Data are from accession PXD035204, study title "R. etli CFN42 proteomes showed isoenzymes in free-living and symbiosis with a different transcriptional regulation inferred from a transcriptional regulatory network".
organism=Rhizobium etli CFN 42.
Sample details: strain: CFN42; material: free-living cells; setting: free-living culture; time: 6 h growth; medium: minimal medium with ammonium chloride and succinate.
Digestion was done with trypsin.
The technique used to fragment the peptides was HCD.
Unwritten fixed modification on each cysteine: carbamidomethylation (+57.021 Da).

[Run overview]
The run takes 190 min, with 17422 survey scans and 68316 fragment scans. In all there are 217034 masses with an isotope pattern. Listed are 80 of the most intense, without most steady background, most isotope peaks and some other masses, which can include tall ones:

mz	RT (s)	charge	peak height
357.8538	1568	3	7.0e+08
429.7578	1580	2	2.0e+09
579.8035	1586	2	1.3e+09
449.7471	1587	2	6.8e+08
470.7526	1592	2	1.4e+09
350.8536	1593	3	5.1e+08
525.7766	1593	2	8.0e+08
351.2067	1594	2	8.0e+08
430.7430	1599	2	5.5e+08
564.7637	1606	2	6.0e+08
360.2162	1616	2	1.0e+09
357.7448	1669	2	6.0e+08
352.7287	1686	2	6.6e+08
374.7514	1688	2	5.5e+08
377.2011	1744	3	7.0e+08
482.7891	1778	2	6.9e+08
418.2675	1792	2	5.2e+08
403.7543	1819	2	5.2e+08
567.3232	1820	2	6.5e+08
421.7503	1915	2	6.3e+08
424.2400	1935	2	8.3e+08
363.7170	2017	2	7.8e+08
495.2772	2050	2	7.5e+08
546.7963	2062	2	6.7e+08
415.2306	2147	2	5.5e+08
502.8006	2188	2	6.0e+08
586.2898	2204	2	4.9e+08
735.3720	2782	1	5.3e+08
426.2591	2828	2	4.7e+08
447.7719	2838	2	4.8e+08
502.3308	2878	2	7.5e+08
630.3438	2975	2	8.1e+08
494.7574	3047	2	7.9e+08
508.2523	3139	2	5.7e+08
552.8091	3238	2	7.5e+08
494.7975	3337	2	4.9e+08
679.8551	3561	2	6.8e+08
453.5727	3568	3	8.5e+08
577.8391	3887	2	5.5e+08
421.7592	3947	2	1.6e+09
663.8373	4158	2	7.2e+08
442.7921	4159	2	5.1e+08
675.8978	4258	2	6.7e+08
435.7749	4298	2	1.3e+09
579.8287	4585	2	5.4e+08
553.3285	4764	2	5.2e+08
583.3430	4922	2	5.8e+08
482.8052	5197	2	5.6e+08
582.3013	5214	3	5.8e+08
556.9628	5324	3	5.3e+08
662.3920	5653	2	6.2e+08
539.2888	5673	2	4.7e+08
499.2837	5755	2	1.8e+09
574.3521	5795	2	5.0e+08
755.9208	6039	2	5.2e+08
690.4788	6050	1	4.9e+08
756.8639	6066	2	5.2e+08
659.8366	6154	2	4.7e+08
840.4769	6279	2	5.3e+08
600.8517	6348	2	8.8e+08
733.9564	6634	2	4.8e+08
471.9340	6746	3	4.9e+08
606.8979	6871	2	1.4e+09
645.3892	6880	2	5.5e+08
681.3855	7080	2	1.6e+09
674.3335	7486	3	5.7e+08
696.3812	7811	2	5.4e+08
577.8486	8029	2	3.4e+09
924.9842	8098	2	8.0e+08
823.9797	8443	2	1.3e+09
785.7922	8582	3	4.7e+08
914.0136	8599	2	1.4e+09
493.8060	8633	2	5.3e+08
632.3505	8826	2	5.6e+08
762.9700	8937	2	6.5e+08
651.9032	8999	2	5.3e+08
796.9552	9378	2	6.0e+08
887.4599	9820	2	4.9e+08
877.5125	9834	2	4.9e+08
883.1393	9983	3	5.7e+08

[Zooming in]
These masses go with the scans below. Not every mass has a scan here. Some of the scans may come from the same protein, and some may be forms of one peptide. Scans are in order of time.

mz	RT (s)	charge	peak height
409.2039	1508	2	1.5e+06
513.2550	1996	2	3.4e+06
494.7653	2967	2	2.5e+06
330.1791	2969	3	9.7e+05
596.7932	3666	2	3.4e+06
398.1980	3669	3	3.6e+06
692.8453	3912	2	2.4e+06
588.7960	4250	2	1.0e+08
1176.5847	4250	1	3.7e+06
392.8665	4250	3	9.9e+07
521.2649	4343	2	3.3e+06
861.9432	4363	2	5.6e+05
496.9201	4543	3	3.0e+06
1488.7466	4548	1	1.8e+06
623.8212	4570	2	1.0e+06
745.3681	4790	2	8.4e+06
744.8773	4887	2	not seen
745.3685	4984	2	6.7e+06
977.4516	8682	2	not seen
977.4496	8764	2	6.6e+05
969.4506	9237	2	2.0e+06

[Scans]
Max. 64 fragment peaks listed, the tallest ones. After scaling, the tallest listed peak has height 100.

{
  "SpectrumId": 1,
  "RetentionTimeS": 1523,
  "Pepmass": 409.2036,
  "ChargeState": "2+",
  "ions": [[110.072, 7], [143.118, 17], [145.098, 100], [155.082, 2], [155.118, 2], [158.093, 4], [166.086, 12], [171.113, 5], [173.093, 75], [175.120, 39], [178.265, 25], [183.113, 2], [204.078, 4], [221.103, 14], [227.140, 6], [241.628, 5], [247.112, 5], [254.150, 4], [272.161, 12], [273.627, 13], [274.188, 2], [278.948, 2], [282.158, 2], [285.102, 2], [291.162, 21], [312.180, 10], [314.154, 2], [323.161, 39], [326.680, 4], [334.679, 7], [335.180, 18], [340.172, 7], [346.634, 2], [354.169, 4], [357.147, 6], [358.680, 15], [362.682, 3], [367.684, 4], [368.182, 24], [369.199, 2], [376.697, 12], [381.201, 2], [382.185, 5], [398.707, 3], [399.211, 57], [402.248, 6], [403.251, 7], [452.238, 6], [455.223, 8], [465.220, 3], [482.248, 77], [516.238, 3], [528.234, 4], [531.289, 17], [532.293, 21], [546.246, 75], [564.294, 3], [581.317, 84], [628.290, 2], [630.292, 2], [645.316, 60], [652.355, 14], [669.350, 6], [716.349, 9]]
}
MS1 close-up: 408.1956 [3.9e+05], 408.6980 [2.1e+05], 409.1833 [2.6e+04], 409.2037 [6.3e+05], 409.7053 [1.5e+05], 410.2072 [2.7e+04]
First choice: TAVM(ox)SHR
Posterior probability: 99%
Labelled peaks: 110.072 immonium H, 143.118 AV-28 internal, 145.098 a2, 155.082 b2-18, 158.093 y1-17, 171.113 AV internal, 173.093 b2, 175.120 y1, 241.628 y4-64^2, 247.112 VM(ox) internal, 254.150 b3-18, 272.161 b3, 273.627 y4^2, 291.162 y5-64^2, 312.180 y2, 314.154 y5-18^2, 323.161 y5^2, 326.680 y6-64^2, 358.680 y6^2, 381.201 y3-18, 382.185 y3-17, 399.211 y3, 482.248 y4-64, 528.234 y4-18, 546.246 y4, 581.317 y5-64, 628.290 y5-17, 645.316 y5, 652.355 y6-64, 716.349 y6

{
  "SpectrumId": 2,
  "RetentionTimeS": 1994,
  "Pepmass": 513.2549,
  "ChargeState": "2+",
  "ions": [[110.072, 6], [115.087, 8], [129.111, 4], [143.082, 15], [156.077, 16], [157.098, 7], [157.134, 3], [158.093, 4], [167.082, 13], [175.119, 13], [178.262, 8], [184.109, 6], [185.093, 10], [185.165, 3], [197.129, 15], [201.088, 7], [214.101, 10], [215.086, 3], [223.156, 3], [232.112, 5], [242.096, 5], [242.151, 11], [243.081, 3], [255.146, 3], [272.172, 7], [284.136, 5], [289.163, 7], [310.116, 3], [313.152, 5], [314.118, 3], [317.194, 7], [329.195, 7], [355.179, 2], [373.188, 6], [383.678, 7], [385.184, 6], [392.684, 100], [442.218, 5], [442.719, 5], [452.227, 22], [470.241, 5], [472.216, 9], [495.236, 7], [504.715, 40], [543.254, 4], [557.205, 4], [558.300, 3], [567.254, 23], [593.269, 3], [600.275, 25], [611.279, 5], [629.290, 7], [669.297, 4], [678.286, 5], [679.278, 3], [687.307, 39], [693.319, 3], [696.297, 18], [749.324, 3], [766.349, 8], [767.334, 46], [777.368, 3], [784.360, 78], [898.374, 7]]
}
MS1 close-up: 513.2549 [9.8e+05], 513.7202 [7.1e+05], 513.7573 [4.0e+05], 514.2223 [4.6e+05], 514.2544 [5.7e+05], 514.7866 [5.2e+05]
First choice: AAVPSGASTGAH
Posterior probability: 99%
Labelled peaks: 110.072 immonium H, 115.087 a2, 143.082 b2, 156.077 y1, 157.098 PS-28 internal, 167.082 PS-18 internal, 185.093 PS internal, 197.129 VP internal, 242.151 b3, 284.136 y3, 313.152 PSGA internal, 383.678 y9-18^2, 385.184 y4, 392.684 y9^2, 442.218 y10^2, 442.719 y10^2 iso1, 472.216 y5, 543.254 y6, 600.275 y7, 669.297 y8-18, 687.307 y8, 766.349 y9-18, 784.360 y9

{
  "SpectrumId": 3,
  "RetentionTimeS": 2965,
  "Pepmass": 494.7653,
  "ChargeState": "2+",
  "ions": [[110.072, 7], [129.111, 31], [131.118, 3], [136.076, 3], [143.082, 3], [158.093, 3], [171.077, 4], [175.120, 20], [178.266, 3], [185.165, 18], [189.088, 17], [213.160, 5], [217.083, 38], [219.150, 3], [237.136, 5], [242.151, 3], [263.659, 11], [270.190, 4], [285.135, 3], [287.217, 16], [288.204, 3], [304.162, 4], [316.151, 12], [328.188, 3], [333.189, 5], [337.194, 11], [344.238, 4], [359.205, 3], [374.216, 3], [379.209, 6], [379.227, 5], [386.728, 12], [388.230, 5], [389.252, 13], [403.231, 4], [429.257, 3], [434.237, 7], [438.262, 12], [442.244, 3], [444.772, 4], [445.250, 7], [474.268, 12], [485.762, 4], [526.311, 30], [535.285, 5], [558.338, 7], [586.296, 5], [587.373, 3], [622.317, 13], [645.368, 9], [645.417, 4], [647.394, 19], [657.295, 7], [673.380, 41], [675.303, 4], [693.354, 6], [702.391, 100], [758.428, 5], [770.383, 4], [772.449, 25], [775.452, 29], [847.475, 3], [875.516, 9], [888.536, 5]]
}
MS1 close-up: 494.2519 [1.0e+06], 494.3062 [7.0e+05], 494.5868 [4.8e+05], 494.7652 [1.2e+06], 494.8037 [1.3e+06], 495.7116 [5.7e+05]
First choice: SEVFHTLR
Posterior probability: 99%
Labelled peaks: 110.072 immonium H, 158.093 y1-17, 175.120 y1, 189.088 a2, 217.083 b2, 263.659 y4^2, 288.204 y2, 316.151 b3, 328.188 y5-18^2, 337.194 y5^2, 386.728 y6^2, 389.252 y3, 442.244 y7-18^2, 485.762 precursor-18^2, 526.311 y4, 673.380 y5, 772.449 y6

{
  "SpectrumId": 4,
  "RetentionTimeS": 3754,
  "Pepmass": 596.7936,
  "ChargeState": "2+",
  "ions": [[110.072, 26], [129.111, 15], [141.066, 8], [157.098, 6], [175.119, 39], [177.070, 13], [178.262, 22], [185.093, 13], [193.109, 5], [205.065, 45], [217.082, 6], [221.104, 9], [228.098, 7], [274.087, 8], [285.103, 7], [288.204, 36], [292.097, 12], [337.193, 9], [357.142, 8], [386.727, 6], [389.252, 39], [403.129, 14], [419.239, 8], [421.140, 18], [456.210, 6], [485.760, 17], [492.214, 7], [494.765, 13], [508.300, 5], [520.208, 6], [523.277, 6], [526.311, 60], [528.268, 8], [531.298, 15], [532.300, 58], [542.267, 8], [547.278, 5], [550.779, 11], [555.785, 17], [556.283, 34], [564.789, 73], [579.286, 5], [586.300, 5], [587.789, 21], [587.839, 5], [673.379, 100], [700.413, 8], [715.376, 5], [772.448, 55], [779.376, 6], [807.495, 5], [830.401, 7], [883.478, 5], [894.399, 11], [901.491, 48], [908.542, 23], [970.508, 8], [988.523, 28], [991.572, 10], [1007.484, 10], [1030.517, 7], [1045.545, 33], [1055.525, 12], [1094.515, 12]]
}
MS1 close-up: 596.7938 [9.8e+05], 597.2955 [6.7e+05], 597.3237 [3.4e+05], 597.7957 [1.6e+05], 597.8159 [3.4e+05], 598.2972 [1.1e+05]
Against scan 3, this peptide measures about 204.06 Da heavier. Shared peaks include that scan's y1, y2, y3, y4, y5, y5^2, y6 and y6^2. Shifted by that mass: that scan's b2 to 421.140 (b4 here), b3 to 520.208 (b5 here).
First choice: M(ox)GSEVFHTLR
Posterior probability: 99%
Labelled peaks: 110.072 immonium H, 141.066 b2-64, 175.119 y1, 177.070 a2, 205.065 b2, 217.082 SE internal, 228.098 b3-64, 274.087 b3-18, 288.204 y2, 292.097 b3, 337.193 y5^2, 357.142 b4-64, 386.727 y6^2, 389.252 y3, 403.129 b4-18, 421.140 b4, 456.210 b5-64, 485.760 y8-18^2, 492.214 a5, 494.765 y8^2, 508.300 y4-18, 520.208 b5, 523.277 y9^2, 526.311 y4, 587.789 precursor-18^2, 673.379 y5, 772.448 y6, 883.478 y7-18, 901.491 y7, 970.508 y8-18, 988.523 y8, 1045.545 y9

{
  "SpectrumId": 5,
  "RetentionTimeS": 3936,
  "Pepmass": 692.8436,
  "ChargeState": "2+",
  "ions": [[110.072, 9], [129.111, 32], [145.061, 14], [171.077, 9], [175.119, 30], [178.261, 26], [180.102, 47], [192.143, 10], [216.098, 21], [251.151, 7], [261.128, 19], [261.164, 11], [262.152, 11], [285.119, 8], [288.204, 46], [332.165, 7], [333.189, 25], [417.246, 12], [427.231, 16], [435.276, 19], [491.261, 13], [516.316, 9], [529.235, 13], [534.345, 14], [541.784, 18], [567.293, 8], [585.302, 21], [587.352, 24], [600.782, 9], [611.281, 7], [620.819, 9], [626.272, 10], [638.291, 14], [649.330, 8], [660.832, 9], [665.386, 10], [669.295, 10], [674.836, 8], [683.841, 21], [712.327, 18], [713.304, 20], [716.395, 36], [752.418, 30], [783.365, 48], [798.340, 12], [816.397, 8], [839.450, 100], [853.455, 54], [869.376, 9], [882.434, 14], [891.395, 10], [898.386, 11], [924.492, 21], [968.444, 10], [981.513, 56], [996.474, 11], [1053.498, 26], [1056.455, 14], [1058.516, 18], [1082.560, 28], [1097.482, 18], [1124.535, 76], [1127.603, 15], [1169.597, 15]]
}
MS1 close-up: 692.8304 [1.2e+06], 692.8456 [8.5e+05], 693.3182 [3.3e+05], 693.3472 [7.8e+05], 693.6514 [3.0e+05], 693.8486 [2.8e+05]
First choice: SGASTGAHEAVELR
Posterior probability: 99%
Labelled peaks: 110.072 immonium H, 145.061 b2, 175.119 y1, 216.098 b3, 285.119 b4-18, 288.204 y2, 417.246 y3, 427.231 y7^2, 491.261 y9^2, 516.316 y4, 541.784 y10^2, 585.302 y11^2, 587.352 y5, 620.819 y12^2, 649.330 y13^2, 669.295 b8, 683.841 precursor-18^2, 716.395 y6, 798.340 b9, 853.455 y7, 869.376 b10, 924.492 y8, 968.444 b11, 981.513 y9, 1082.560 y10, 1097.482 b12, 1169.597 y11

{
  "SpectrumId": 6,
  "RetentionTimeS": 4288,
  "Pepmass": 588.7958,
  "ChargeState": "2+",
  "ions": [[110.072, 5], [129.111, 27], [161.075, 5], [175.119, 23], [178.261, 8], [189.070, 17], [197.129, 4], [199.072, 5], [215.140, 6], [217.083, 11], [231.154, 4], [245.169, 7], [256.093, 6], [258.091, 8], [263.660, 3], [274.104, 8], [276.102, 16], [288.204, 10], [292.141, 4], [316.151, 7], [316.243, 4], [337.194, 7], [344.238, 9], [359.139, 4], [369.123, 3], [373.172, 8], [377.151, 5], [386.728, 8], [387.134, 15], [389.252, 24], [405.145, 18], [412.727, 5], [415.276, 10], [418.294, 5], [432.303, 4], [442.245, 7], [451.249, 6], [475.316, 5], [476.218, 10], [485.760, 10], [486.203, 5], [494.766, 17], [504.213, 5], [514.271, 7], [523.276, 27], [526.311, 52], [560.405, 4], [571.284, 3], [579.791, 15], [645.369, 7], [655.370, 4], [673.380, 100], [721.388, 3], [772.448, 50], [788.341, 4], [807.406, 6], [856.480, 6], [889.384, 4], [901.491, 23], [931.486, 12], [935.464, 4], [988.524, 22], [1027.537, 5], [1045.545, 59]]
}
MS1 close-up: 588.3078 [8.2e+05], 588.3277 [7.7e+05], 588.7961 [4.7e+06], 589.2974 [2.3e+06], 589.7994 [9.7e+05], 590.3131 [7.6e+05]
Compared with scan 4, the neutral mass is about 16.00 Da lighter. Shared peaks include that scan's y5^2, y6, y6^2, y7, y8, y8^2, y9 and y9^2. Shifted by that mass: scan 4's b2 to 189.070, b3 to 276.102, b4 to 405.145, b5 to 504.213.
First choice: MGSEVFHTLR
Posterior probability: 99%
Labelled peaks: 110.072 immonium H, 161.075 a2, 175.119 y1, 189.070 b2, 197.129 TL-18 internal, 199.072 SE-18 internal, 215.140 TL internal, 217.083 SE internal, 256.093 GSE-18 internal, 258.091 b3-18, 274.104 GSE internal, 276.102 b3, 288.204 y2, 316.151 SEV internal, 337.194 y5^2, 373.172 GSEV internal, 377.151 a4, 386.728 y6^2, 387.134 b4-18, 389.252 y3, 405.145 b4, 442.245 y7-18^2, 451.249 y7^2, 476.218 a5, 485.760 y8-18^2, 486.203 b5-18, 494.766 y8^2, 504.213 b5, 514.271 y9-18^2, 523.276 y9^2, 526.311 y4, 579.791 precursor-18^2, 655.370 y5-18, 673.380 y5, 772.448 y6, 788.341 b7, 889.384 b8, 901.491 y7, 988.524 y8, 1027.537 y9-18, 1045.545 y9

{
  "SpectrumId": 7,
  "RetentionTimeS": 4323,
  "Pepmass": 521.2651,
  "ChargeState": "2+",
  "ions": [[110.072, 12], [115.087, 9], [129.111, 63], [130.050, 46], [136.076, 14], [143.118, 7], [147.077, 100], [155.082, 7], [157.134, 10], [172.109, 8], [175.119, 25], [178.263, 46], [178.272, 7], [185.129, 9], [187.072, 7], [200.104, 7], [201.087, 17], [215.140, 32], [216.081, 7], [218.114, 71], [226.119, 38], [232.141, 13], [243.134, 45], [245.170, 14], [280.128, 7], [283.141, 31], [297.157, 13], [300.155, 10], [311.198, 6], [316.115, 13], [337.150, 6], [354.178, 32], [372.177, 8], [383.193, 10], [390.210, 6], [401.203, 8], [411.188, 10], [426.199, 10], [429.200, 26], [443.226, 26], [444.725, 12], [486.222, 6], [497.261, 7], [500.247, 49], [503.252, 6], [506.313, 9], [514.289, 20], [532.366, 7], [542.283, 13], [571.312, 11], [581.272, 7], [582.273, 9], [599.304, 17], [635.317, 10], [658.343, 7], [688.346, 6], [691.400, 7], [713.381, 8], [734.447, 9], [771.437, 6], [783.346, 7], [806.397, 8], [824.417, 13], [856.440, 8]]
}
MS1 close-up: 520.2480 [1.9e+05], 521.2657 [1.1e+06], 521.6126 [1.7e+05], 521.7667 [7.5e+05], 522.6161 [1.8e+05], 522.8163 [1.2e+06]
First choice: IEEGLGPQAQ
Posterior probability: 99%
Labelled peaks: 130.050 y1-17, 147.077 y1, 155.082 GP internal, 187.072 EG internal, 200.104 y2-18, 201.087 y2-17, 215.140 a2, 218.114 y2, 226.119 PQ internal, 243.134 b2, 283.141 GPQ internal, 297.157 PQA internal, 300.155 EGL internal, 316.115 EEG internal, 354.178 GPQA internal, 372.177 b3, 401.203 a4, 411.188 b4-18, 426.199 y4-17, 429.200 b4, 443.226 y4, 500.247 y5, 514.289 a5, 542.283 b5, 571.312 a6, 599.304 b6, 824.417 b8

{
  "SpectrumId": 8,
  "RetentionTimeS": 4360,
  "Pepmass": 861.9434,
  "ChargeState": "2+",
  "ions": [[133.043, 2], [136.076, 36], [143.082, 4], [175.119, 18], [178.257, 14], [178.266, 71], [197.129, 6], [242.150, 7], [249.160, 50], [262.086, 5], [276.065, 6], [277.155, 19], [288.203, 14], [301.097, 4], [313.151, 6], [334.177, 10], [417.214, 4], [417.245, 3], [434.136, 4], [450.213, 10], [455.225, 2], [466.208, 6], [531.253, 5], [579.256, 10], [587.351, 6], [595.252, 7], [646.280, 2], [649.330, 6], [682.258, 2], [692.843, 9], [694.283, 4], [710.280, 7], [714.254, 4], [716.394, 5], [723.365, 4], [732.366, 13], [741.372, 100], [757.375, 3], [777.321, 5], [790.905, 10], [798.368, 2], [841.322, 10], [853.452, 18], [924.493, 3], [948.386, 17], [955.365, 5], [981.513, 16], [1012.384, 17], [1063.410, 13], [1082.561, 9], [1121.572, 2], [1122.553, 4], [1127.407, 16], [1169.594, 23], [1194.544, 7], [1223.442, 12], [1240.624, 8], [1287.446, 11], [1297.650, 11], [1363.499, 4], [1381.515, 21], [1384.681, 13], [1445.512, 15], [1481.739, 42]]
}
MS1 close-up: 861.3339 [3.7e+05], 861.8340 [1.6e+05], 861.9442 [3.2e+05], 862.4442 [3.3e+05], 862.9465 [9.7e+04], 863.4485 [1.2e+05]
Against scan 5, the neutral mass is about 338.20 Da heavier. Shared peaks include scan 5's y5, y6, y7, y8, y9, y10, y11 and y13^2.
First choice: AAVPSGASTGAHEAVELR
Posterior probability: 99%
Labelled peaks: 143.082 b2, 175.119 y1, 197.129 VP internal, 242.150 b3, 288.203 y2, 313.151 PSGA internal, 417.245 y3, 587.351 y5, 649.330 y13^2, 692.843 y14^2, 716.394 y6, 732.366 y15-18^2, 741.372 y15^2, 790.905 y16^2, 853.452 y7, 924.493 y8, 981.513 y9, 1082.561 y10, 1169.594 y11, 1240.624 y12, 1297.650 y13, 1384.681 y14, 1481.739 y15
Probably mixed in: YLGTCDGNMDEGSM(ox)R (2+), giving 277.155 b2, 334.177 b3, 466.208 y4, 595.252 b5, 710.280 b6, 841.322 y7, 955.365 y8, 1012.384 b9, 1127.407 b10, 1287.446 y11, 1445.512 y13

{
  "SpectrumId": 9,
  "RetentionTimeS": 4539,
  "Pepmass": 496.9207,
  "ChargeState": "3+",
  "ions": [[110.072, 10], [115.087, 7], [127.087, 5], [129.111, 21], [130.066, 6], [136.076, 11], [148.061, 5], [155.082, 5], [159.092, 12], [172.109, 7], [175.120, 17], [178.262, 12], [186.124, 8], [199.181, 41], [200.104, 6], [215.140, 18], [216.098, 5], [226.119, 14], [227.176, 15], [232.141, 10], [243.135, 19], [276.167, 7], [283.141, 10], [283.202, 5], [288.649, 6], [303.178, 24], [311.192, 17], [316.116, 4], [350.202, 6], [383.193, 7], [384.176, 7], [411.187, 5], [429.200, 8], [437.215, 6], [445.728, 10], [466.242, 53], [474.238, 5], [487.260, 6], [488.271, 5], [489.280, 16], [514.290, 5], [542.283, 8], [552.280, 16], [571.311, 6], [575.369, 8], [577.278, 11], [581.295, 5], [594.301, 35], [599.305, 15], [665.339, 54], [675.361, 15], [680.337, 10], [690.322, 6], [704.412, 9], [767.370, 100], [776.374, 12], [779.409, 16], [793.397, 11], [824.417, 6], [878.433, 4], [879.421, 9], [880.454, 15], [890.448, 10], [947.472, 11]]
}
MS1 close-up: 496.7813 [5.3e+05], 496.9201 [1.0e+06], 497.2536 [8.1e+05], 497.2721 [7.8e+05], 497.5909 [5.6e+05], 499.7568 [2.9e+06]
Against scan 7, this peptide measures about 447.22 Da heavier. The peaks in common include scan 7's b2, b4, b5, b6 and b8. Shifted by that mass: that scan's y1 to 594.301 (y5 here), y2 to 665.339 (y6 here), y4 to 890.448 (y8 here), y5 to 947.472 (y9 here).
First choice: IEEGLGPQAQYAGR
Posterior probability: 99%
Labelled peaks: 127.087 GP-28 internal, 136.076 immonium Y, 155.082 GP internal, 172.109 QA-28 internal, 175.120 y1, 200.104 QA internal, 215.140 a2, 226.119 PQ internal, 232.141 y2, 243.135 b2, 283.141 GPQ internal, 303.178 y3, 316.116 EEG internal, 411.187 b4-18, 429.200 b4, 437.215 y8-17^2, 445.728 y8^2, 466.242 y4, 474.238 y9^2, 514.290 a5, 542.283 b5, 571.311 a6, 577.278 y5-17, 581.295 b6-18, 594.301 y5, 599.305 b6, 665.339 y6, 776.374 y7-17, 793.397 y7, 824.417 b8, 878.433 b9-17, 890.448 y8, 947.472 y9

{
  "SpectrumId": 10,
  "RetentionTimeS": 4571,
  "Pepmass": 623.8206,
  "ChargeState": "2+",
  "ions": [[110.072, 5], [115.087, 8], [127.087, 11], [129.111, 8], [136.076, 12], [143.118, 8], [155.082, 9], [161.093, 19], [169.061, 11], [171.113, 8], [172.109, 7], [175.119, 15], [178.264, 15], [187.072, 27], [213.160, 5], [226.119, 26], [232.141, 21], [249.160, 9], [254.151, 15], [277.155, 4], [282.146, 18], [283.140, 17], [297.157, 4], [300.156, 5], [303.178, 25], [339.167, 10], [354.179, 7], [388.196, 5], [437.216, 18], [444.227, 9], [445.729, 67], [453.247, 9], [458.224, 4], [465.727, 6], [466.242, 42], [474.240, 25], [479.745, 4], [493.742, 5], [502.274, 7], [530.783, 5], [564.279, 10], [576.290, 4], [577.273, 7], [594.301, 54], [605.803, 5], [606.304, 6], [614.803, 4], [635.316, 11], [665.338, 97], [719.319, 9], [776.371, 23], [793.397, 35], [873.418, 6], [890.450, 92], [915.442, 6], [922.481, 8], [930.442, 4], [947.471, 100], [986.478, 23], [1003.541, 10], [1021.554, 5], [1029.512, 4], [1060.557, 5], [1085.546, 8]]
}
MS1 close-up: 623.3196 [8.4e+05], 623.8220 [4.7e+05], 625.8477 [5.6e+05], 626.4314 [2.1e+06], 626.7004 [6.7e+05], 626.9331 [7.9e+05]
Against scan 9, this peptide measures about 242.11 Da lighter. Shared peaks include scan 9's y4, y5, y6, y7, y8, y8^2, y9 and y9^2.
First choice: EGLGPQAQYAGR
Posterior probability: 90%
Labelled peaks: 127.087 GP-28 internal, 136.076 immonium Y, 143.118 GL-28 internal, 155.082 GP internal, 169.061 b2-18, 171.113 GL internal, 175.119 y1, 187.072 b2, 226.119 PQ internal, 232.141 y2, 282.146 b3-18, 283.140 GPQ internal, 297.157 PQA internal, 300.156 b3, 303.178 y3, 339.167 b4-18, 354.179 GPQA internal, 437.216 y8-17^2, 445.729 y8^2, 465.727 y9-17^2, 466.242 y4, 474.240 y9^2, 530.783 y10^2, 564.279 b6-18, 577.273 y5-17, 594.301 y5, 614.803 precursor-18^2, 635.316 b7-18, 665.338 y6, 776.371 y7-17, 793.397 y7, 873.418 y8-17, 890.450 y8, 930.442 y9-17, 947.471 y9, 1060.557 y10

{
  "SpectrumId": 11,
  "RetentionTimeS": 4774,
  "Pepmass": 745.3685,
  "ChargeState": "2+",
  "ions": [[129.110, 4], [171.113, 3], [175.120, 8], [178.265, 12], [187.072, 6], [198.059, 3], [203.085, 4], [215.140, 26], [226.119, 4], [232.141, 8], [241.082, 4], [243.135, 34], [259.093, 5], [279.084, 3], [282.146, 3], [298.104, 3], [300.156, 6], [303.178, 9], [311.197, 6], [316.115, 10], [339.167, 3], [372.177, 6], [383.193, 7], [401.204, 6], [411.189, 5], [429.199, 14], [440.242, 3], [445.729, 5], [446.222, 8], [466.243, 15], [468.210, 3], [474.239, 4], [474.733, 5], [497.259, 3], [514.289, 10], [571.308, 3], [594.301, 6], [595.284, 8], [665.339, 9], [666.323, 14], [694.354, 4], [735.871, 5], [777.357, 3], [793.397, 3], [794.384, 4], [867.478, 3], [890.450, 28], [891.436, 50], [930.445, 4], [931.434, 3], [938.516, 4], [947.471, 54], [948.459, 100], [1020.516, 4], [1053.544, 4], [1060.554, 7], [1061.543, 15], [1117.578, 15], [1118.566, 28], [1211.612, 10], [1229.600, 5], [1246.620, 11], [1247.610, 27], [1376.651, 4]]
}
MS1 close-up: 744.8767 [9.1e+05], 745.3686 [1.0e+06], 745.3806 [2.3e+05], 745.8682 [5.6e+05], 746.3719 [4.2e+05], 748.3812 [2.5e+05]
Relative to scan 9, the neutral mass is about 0.98 Da heavier. Recurring here: that scan's b2, b4, y1, y2, y3 and y4. Moved by the same mass, divided by the ion's charge: that scan's y5 to 595.284, y6 to 666.323, y7 to 794.384, y8 to 891.436, y8^2 to 446.222.
First choice: IEEGLGPQAQ(deam)YAGR
Posterior probability: 80%
Close rivals: IEEGLGPQ(deam)AQYAGR - 15%
Positional isomers that this scan does not fully resolve.
Labelled peaks (first sequence): 171.113 GL internal, 175.120 y1, 187.072 EG internal, 215.140 a2, 226.119 PQ internal, 232.141 y2, 241.082 EE-18 internal, 243.135 b2, 259.093 EE internal, 282.146 EGL-18 internal, 298.104 EEG-18 internal, 300.156 EGL internal, 303.178 y3, 316.115 EEG internal, 372.177 b3, 401.204 a4, 411.189 b4-18, 429.199 b4, 446.222 y8^2, 466.243 y4, 474.733 y9^2, 595.284 y5, 666.323 y6, 777.357 y7-17, 794.384 y7, 891.436 y8, 931.434 y9-17, 948.459 y9, 1061.543 y10, 1118.566 y11, 1229.600 y12-18, 1247.610 y12, 1376.651 y13

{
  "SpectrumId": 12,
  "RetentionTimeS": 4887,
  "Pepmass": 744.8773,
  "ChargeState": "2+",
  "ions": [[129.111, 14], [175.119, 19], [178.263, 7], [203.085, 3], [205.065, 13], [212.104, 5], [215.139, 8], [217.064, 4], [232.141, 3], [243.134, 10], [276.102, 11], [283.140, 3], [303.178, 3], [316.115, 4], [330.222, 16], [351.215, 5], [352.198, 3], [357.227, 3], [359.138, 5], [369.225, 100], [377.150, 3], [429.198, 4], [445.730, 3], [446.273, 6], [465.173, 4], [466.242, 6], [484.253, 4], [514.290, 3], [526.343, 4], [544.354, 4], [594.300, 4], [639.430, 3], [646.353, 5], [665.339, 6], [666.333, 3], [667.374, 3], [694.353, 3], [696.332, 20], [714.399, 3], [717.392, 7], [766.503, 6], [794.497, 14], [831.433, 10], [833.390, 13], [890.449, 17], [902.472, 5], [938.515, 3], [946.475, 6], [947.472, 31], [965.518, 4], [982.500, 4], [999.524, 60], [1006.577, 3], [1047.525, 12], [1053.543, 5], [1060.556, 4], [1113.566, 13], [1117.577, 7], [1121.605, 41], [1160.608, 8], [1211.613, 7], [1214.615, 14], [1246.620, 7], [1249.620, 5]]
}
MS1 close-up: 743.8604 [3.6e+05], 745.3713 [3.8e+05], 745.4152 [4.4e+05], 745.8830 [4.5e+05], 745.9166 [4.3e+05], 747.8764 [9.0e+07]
Same neutral mass as scan 9, in a different charge state, but 6 min later. Recurring here: scan 9's y2, y3, y4, y5, y6, y8, y8^2 and y9.
First choice: IEEGLGPQAQYAGR
Posterior probability: 99%
Labelled peaks: 175.119 y1, 215.139 a2, 232.141 y2, 243.134 b2, 283.140 GPQ internal, 303.178 y3, 316.115 EEG internal, 429.198 b4, 445.730 y8^2, 466.242 y4, 594.300 y5, 665.339 y6, 890.449 y8, 947.472 y9, 1060.556 y10, 1117.577 y11, 1246.620 y12

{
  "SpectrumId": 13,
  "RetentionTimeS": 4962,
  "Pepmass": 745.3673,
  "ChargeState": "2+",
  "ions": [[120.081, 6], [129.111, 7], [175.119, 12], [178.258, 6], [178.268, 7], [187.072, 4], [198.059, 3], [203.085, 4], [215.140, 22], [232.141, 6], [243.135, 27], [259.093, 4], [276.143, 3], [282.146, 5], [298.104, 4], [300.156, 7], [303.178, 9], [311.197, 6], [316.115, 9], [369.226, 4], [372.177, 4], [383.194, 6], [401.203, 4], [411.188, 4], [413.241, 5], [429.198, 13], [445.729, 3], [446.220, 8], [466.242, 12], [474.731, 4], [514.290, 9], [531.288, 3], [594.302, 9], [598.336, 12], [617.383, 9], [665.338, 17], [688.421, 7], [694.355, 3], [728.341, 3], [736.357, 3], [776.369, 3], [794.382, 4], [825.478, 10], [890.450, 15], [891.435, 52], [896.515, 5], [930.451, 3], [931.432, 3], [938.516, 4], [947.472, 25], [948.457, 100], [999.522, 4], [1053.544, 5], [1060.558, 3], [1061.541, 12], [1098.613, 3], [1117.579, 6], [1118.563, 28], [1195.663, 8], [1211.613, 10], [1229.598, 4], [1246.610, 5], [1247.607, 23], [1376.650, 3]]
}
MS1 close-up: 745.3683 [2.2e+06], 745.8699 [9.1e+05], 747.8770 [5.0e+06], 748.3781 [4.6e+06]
Compared with scan 9, the neutral mass is about 0.98 Da heavier. Shared peaks include that scan's b2, b4, y1, y2, y3, y4, y5 and y6. Shifted by that mass, divided by the ion's charge: that scan's y7 to 794.382, y8 to 891.435, y8^2 to 446.220, y9 to 948.457, y9^2 to 474.731.
First choice: IEEGLGPQ(deam)AQYAGR
Posterior probability: 99%
Labelled peaks: 175.119 y1, 187.072 EG internal, 215.140 a2, 232.141 y2, 243.135 b2, 259.093 EE internal, 282.146 EGL-18 internal, 298.104 EEG-18 internal, 300.156 EGL internal, 303.178 y3, 316.115 EEG internal, 372.177 b3, 401.203 a4, 411.188 b4-18, 429.198 b4, 446.220 y8^2, 466.242 y4, 474.731 y9^2, 594.302 y5, 665.338 y6, 794.382 y7, 891.435 y8, 931.432 y9-17, 948.457 y9, 1061.541 y10, 1118.563 y11, 1229.598 y12-18, 1247.607 y12, 1376.650 y13

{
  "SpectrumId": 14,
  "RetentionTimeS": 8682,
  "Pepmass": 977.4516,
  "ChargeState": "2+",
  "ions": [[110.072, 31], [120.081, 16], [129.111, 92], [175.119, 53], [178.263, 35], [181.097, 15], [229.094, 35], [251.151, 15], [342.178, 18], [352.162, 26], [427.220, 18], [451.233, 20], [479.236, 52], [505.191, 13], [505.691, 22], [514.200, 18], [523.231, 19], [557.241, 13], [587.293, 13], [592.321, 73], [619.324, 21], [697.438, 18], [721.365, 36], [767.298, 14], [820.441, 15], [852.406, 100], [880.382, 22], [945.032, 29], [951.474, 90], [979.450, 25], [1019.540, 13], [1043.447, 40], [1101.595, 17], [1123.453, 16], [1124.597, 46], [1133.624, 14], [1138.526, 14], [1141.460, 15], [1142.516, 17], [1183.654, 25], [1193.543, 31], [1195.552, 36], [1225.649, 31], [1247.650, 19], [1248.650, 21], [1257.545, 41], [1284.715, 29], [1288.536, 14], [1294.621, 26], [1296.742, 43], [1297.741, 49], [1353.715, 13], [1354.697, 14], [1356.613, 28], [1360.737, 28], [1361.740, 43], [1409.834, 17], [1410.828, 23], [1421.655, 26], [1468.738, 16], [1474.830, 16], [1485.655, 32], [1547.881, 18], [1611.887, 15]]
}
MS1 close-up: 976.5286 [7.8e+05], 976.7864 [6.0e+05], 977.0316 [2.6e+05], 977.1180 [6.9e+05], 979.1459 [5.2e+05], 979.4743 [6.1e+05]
First choice: GNPTVEVDVYLEDGSM(ox)GR
Posterior probability: 99%
Labelled peaks: 175.119 y1, 352.162 b4-18, 451.233 b5-18, 523.231 y5, 767.298 y7, 880.382 y8, 979.450 y9-64, 1043.447 y9, 1142.516 y10, 1193.543 y11-64, 1257.545 y11, 1356.613 y12, 1421.655 y13-64, 1485.655 y13
Probably mixed in: NNIHIIDLAQTVPM(ox)LSR (2+), giving 229.094 b2, 342.178 b3, 479.236 b4, 592.321 b5, 619.324 y5

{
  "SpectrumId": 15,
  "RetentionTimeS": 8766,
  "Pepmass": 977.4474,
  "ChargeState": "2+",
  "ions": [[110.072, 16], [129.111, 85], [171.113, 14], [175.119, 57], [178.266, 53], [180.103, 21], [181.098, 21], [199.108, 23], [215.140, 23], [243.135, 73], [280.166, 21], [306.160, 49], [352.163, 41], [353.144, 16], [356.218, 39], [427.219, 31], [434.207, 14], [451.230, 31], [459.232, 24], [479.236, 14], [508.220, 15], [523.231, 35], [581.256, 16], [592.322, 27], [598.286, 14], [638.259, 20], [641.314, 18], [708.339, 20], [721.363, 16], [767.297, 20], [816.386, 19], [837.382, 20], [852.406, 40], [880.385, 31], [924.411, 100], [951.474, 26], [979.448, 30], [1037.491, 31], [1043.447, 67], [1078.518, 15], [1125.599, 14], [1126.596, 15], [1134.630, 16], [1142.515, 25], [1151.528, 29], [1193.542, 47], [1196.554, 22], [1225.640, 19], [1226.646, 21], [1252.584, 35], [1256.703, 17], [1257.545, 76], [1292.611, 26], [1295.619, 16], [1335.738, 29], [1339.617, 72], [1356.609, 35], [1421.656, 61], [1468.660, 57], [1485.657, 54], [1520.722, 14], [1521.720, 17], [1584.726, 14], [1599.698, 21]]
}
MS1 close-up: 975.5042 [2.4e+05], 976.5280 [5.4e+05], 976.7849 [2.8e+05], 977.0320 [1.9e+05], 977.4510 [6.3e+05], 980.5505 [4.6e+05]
Same precursor as scan 14. Recurring here: that scan's y5, y7, y8, y9, y10, y11, y12 and y13.
First choice: GNPTVEVDVYLEDGSM(ox)GR
Posterior probability: 99%
Labelled peaks: 175.119 y1, 352.163 b4-18, 353.144 b4-17, 427.219 PTVE internal, 451.230 b5-18, 459.232 y5-64, 523.231 y5, 581.256 b6-17, 598.286 b6, 638.259 y6, 641.314 PTVEVD internal, 767.297 y7, 816.386 y8-64, 880.385 y8, 979.448 y9-64, 1043.447 y9, 1078.518 y10-64, 1142.515 y10, 1193.542 y11-64, 1257.545 y11, 1292.611 y12-64, 1356.609 y12, 1421.656 y13-64, 1485.657 y13, 1520.722 y14-64, 1521.720 y14-64 iso1, 1584.726 y14

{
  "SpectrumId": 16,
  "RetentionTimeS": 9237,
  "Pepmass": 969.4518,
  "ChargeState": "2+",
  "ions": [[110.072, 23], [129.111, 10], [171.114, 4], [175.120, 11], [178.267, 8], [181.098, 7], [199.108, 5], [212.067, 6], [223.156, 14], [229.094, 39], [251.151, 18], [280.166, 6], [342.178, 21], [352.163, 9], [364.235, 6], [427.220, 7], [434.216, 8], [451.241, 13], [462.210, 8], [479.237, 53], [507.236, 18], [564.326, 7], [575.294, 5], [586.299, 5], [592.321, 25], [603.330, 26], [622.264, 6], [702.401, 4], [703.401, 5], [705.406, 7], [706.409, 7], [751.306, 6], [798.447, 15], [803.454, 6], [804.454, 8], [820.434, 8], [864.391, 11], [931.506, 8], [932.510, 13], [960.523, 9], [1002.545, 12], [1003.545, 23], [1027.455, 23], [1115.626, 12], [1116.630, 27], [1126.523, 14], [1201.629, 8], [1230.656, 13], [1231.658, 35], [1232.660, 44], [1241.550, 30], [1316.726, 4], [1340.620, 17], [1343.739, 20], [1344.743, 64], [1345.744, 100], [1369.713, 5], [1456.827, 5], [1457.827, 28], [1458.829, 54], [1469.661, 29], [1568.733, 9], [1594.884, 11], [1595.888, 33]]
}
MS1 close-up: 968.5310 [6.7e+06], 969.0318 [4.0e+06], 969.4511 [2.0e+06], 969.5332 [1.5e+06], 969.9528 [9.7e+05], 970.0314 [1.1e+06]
Compared with scan 15, this peptide measures about 15.99 Da lighter. The peaks in common include that scan's y1. Moved by the same mass: that scan's y5 to 507.236, y6 to 622.264, y7 to 751.306, y8 to 864.391, y9 to 1027.455.
First choice: GNPTVEVDVYLEDGSMGR
Posterior probability: 99%
Labelled peaks: 175.120 y1, 352.163 b4-18, 507.236 y5, 622.264 y6, 751.306 y7, 864.391 y8, 1027.455 y9, 1126.523 y10, 1241.550 y11, 1340.620 y12, 1469.661 y13, 1568.733 y14

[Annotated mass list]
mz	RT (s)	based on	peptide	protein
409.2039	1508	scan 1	TAVM(ox)SHR	eno
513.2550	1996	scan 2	AAVPSGASTGAH	eno
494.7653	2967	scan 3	SEVFHTLR	eno
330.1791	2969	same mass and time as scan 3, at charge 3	SEVFHTLR	eno
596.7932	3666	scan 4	M(ox)GSEVFHTLR	eno
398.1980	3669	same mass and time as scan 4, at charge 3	M(ox)GSEVFHTLR	eno
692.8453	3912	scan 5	SGASTGAHEAVELR	eno
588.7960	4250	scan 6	MGSEVFHTLR	eno
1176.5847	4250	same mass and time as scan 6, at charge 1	MGSEVFHTLR	eno
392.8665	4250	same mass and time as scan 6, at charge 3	MGSEVFHTLR	eno
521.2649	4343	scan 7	IEEGLGPQAQ	eno
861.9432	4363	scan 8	AAVPSGASTGAHEAVELR	eno
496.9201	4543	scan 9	IEEGLGPQAQYAGR	eno
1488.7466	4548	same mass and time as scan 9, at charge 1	IEEGLGPQAQYAGR	eno
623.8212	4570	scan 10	EGLGPQAQYAGR	eno
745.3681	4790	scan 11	IEEGLGPQAQ(deam)YAGR (site uncertain)	eno
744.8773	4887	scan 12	IEEGLGPQAQYAGR	eno
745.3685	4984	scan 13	IEEGLGPQ(deam)AQYAGR	eno
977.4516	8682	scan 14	GNPTVEVDVYLEDGSM(ox)GR	eno
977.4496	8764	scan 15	GNPTVEVDVYLEDGSM(ox)GR	eno
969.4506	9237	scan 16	GNPTVEVDVYLEDGSMGR	eno

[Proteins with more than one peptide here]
- Scans 1, 2, 3, 4, 5, 6, 7, 8, 9, 10, 11, 12, 13, 14, 15 and 16: 10 peptides of Enolase (eno, Q2K8W9). These scans cover residues 17-52, 180-189, 359-365 and 406-419 of its 424 residues.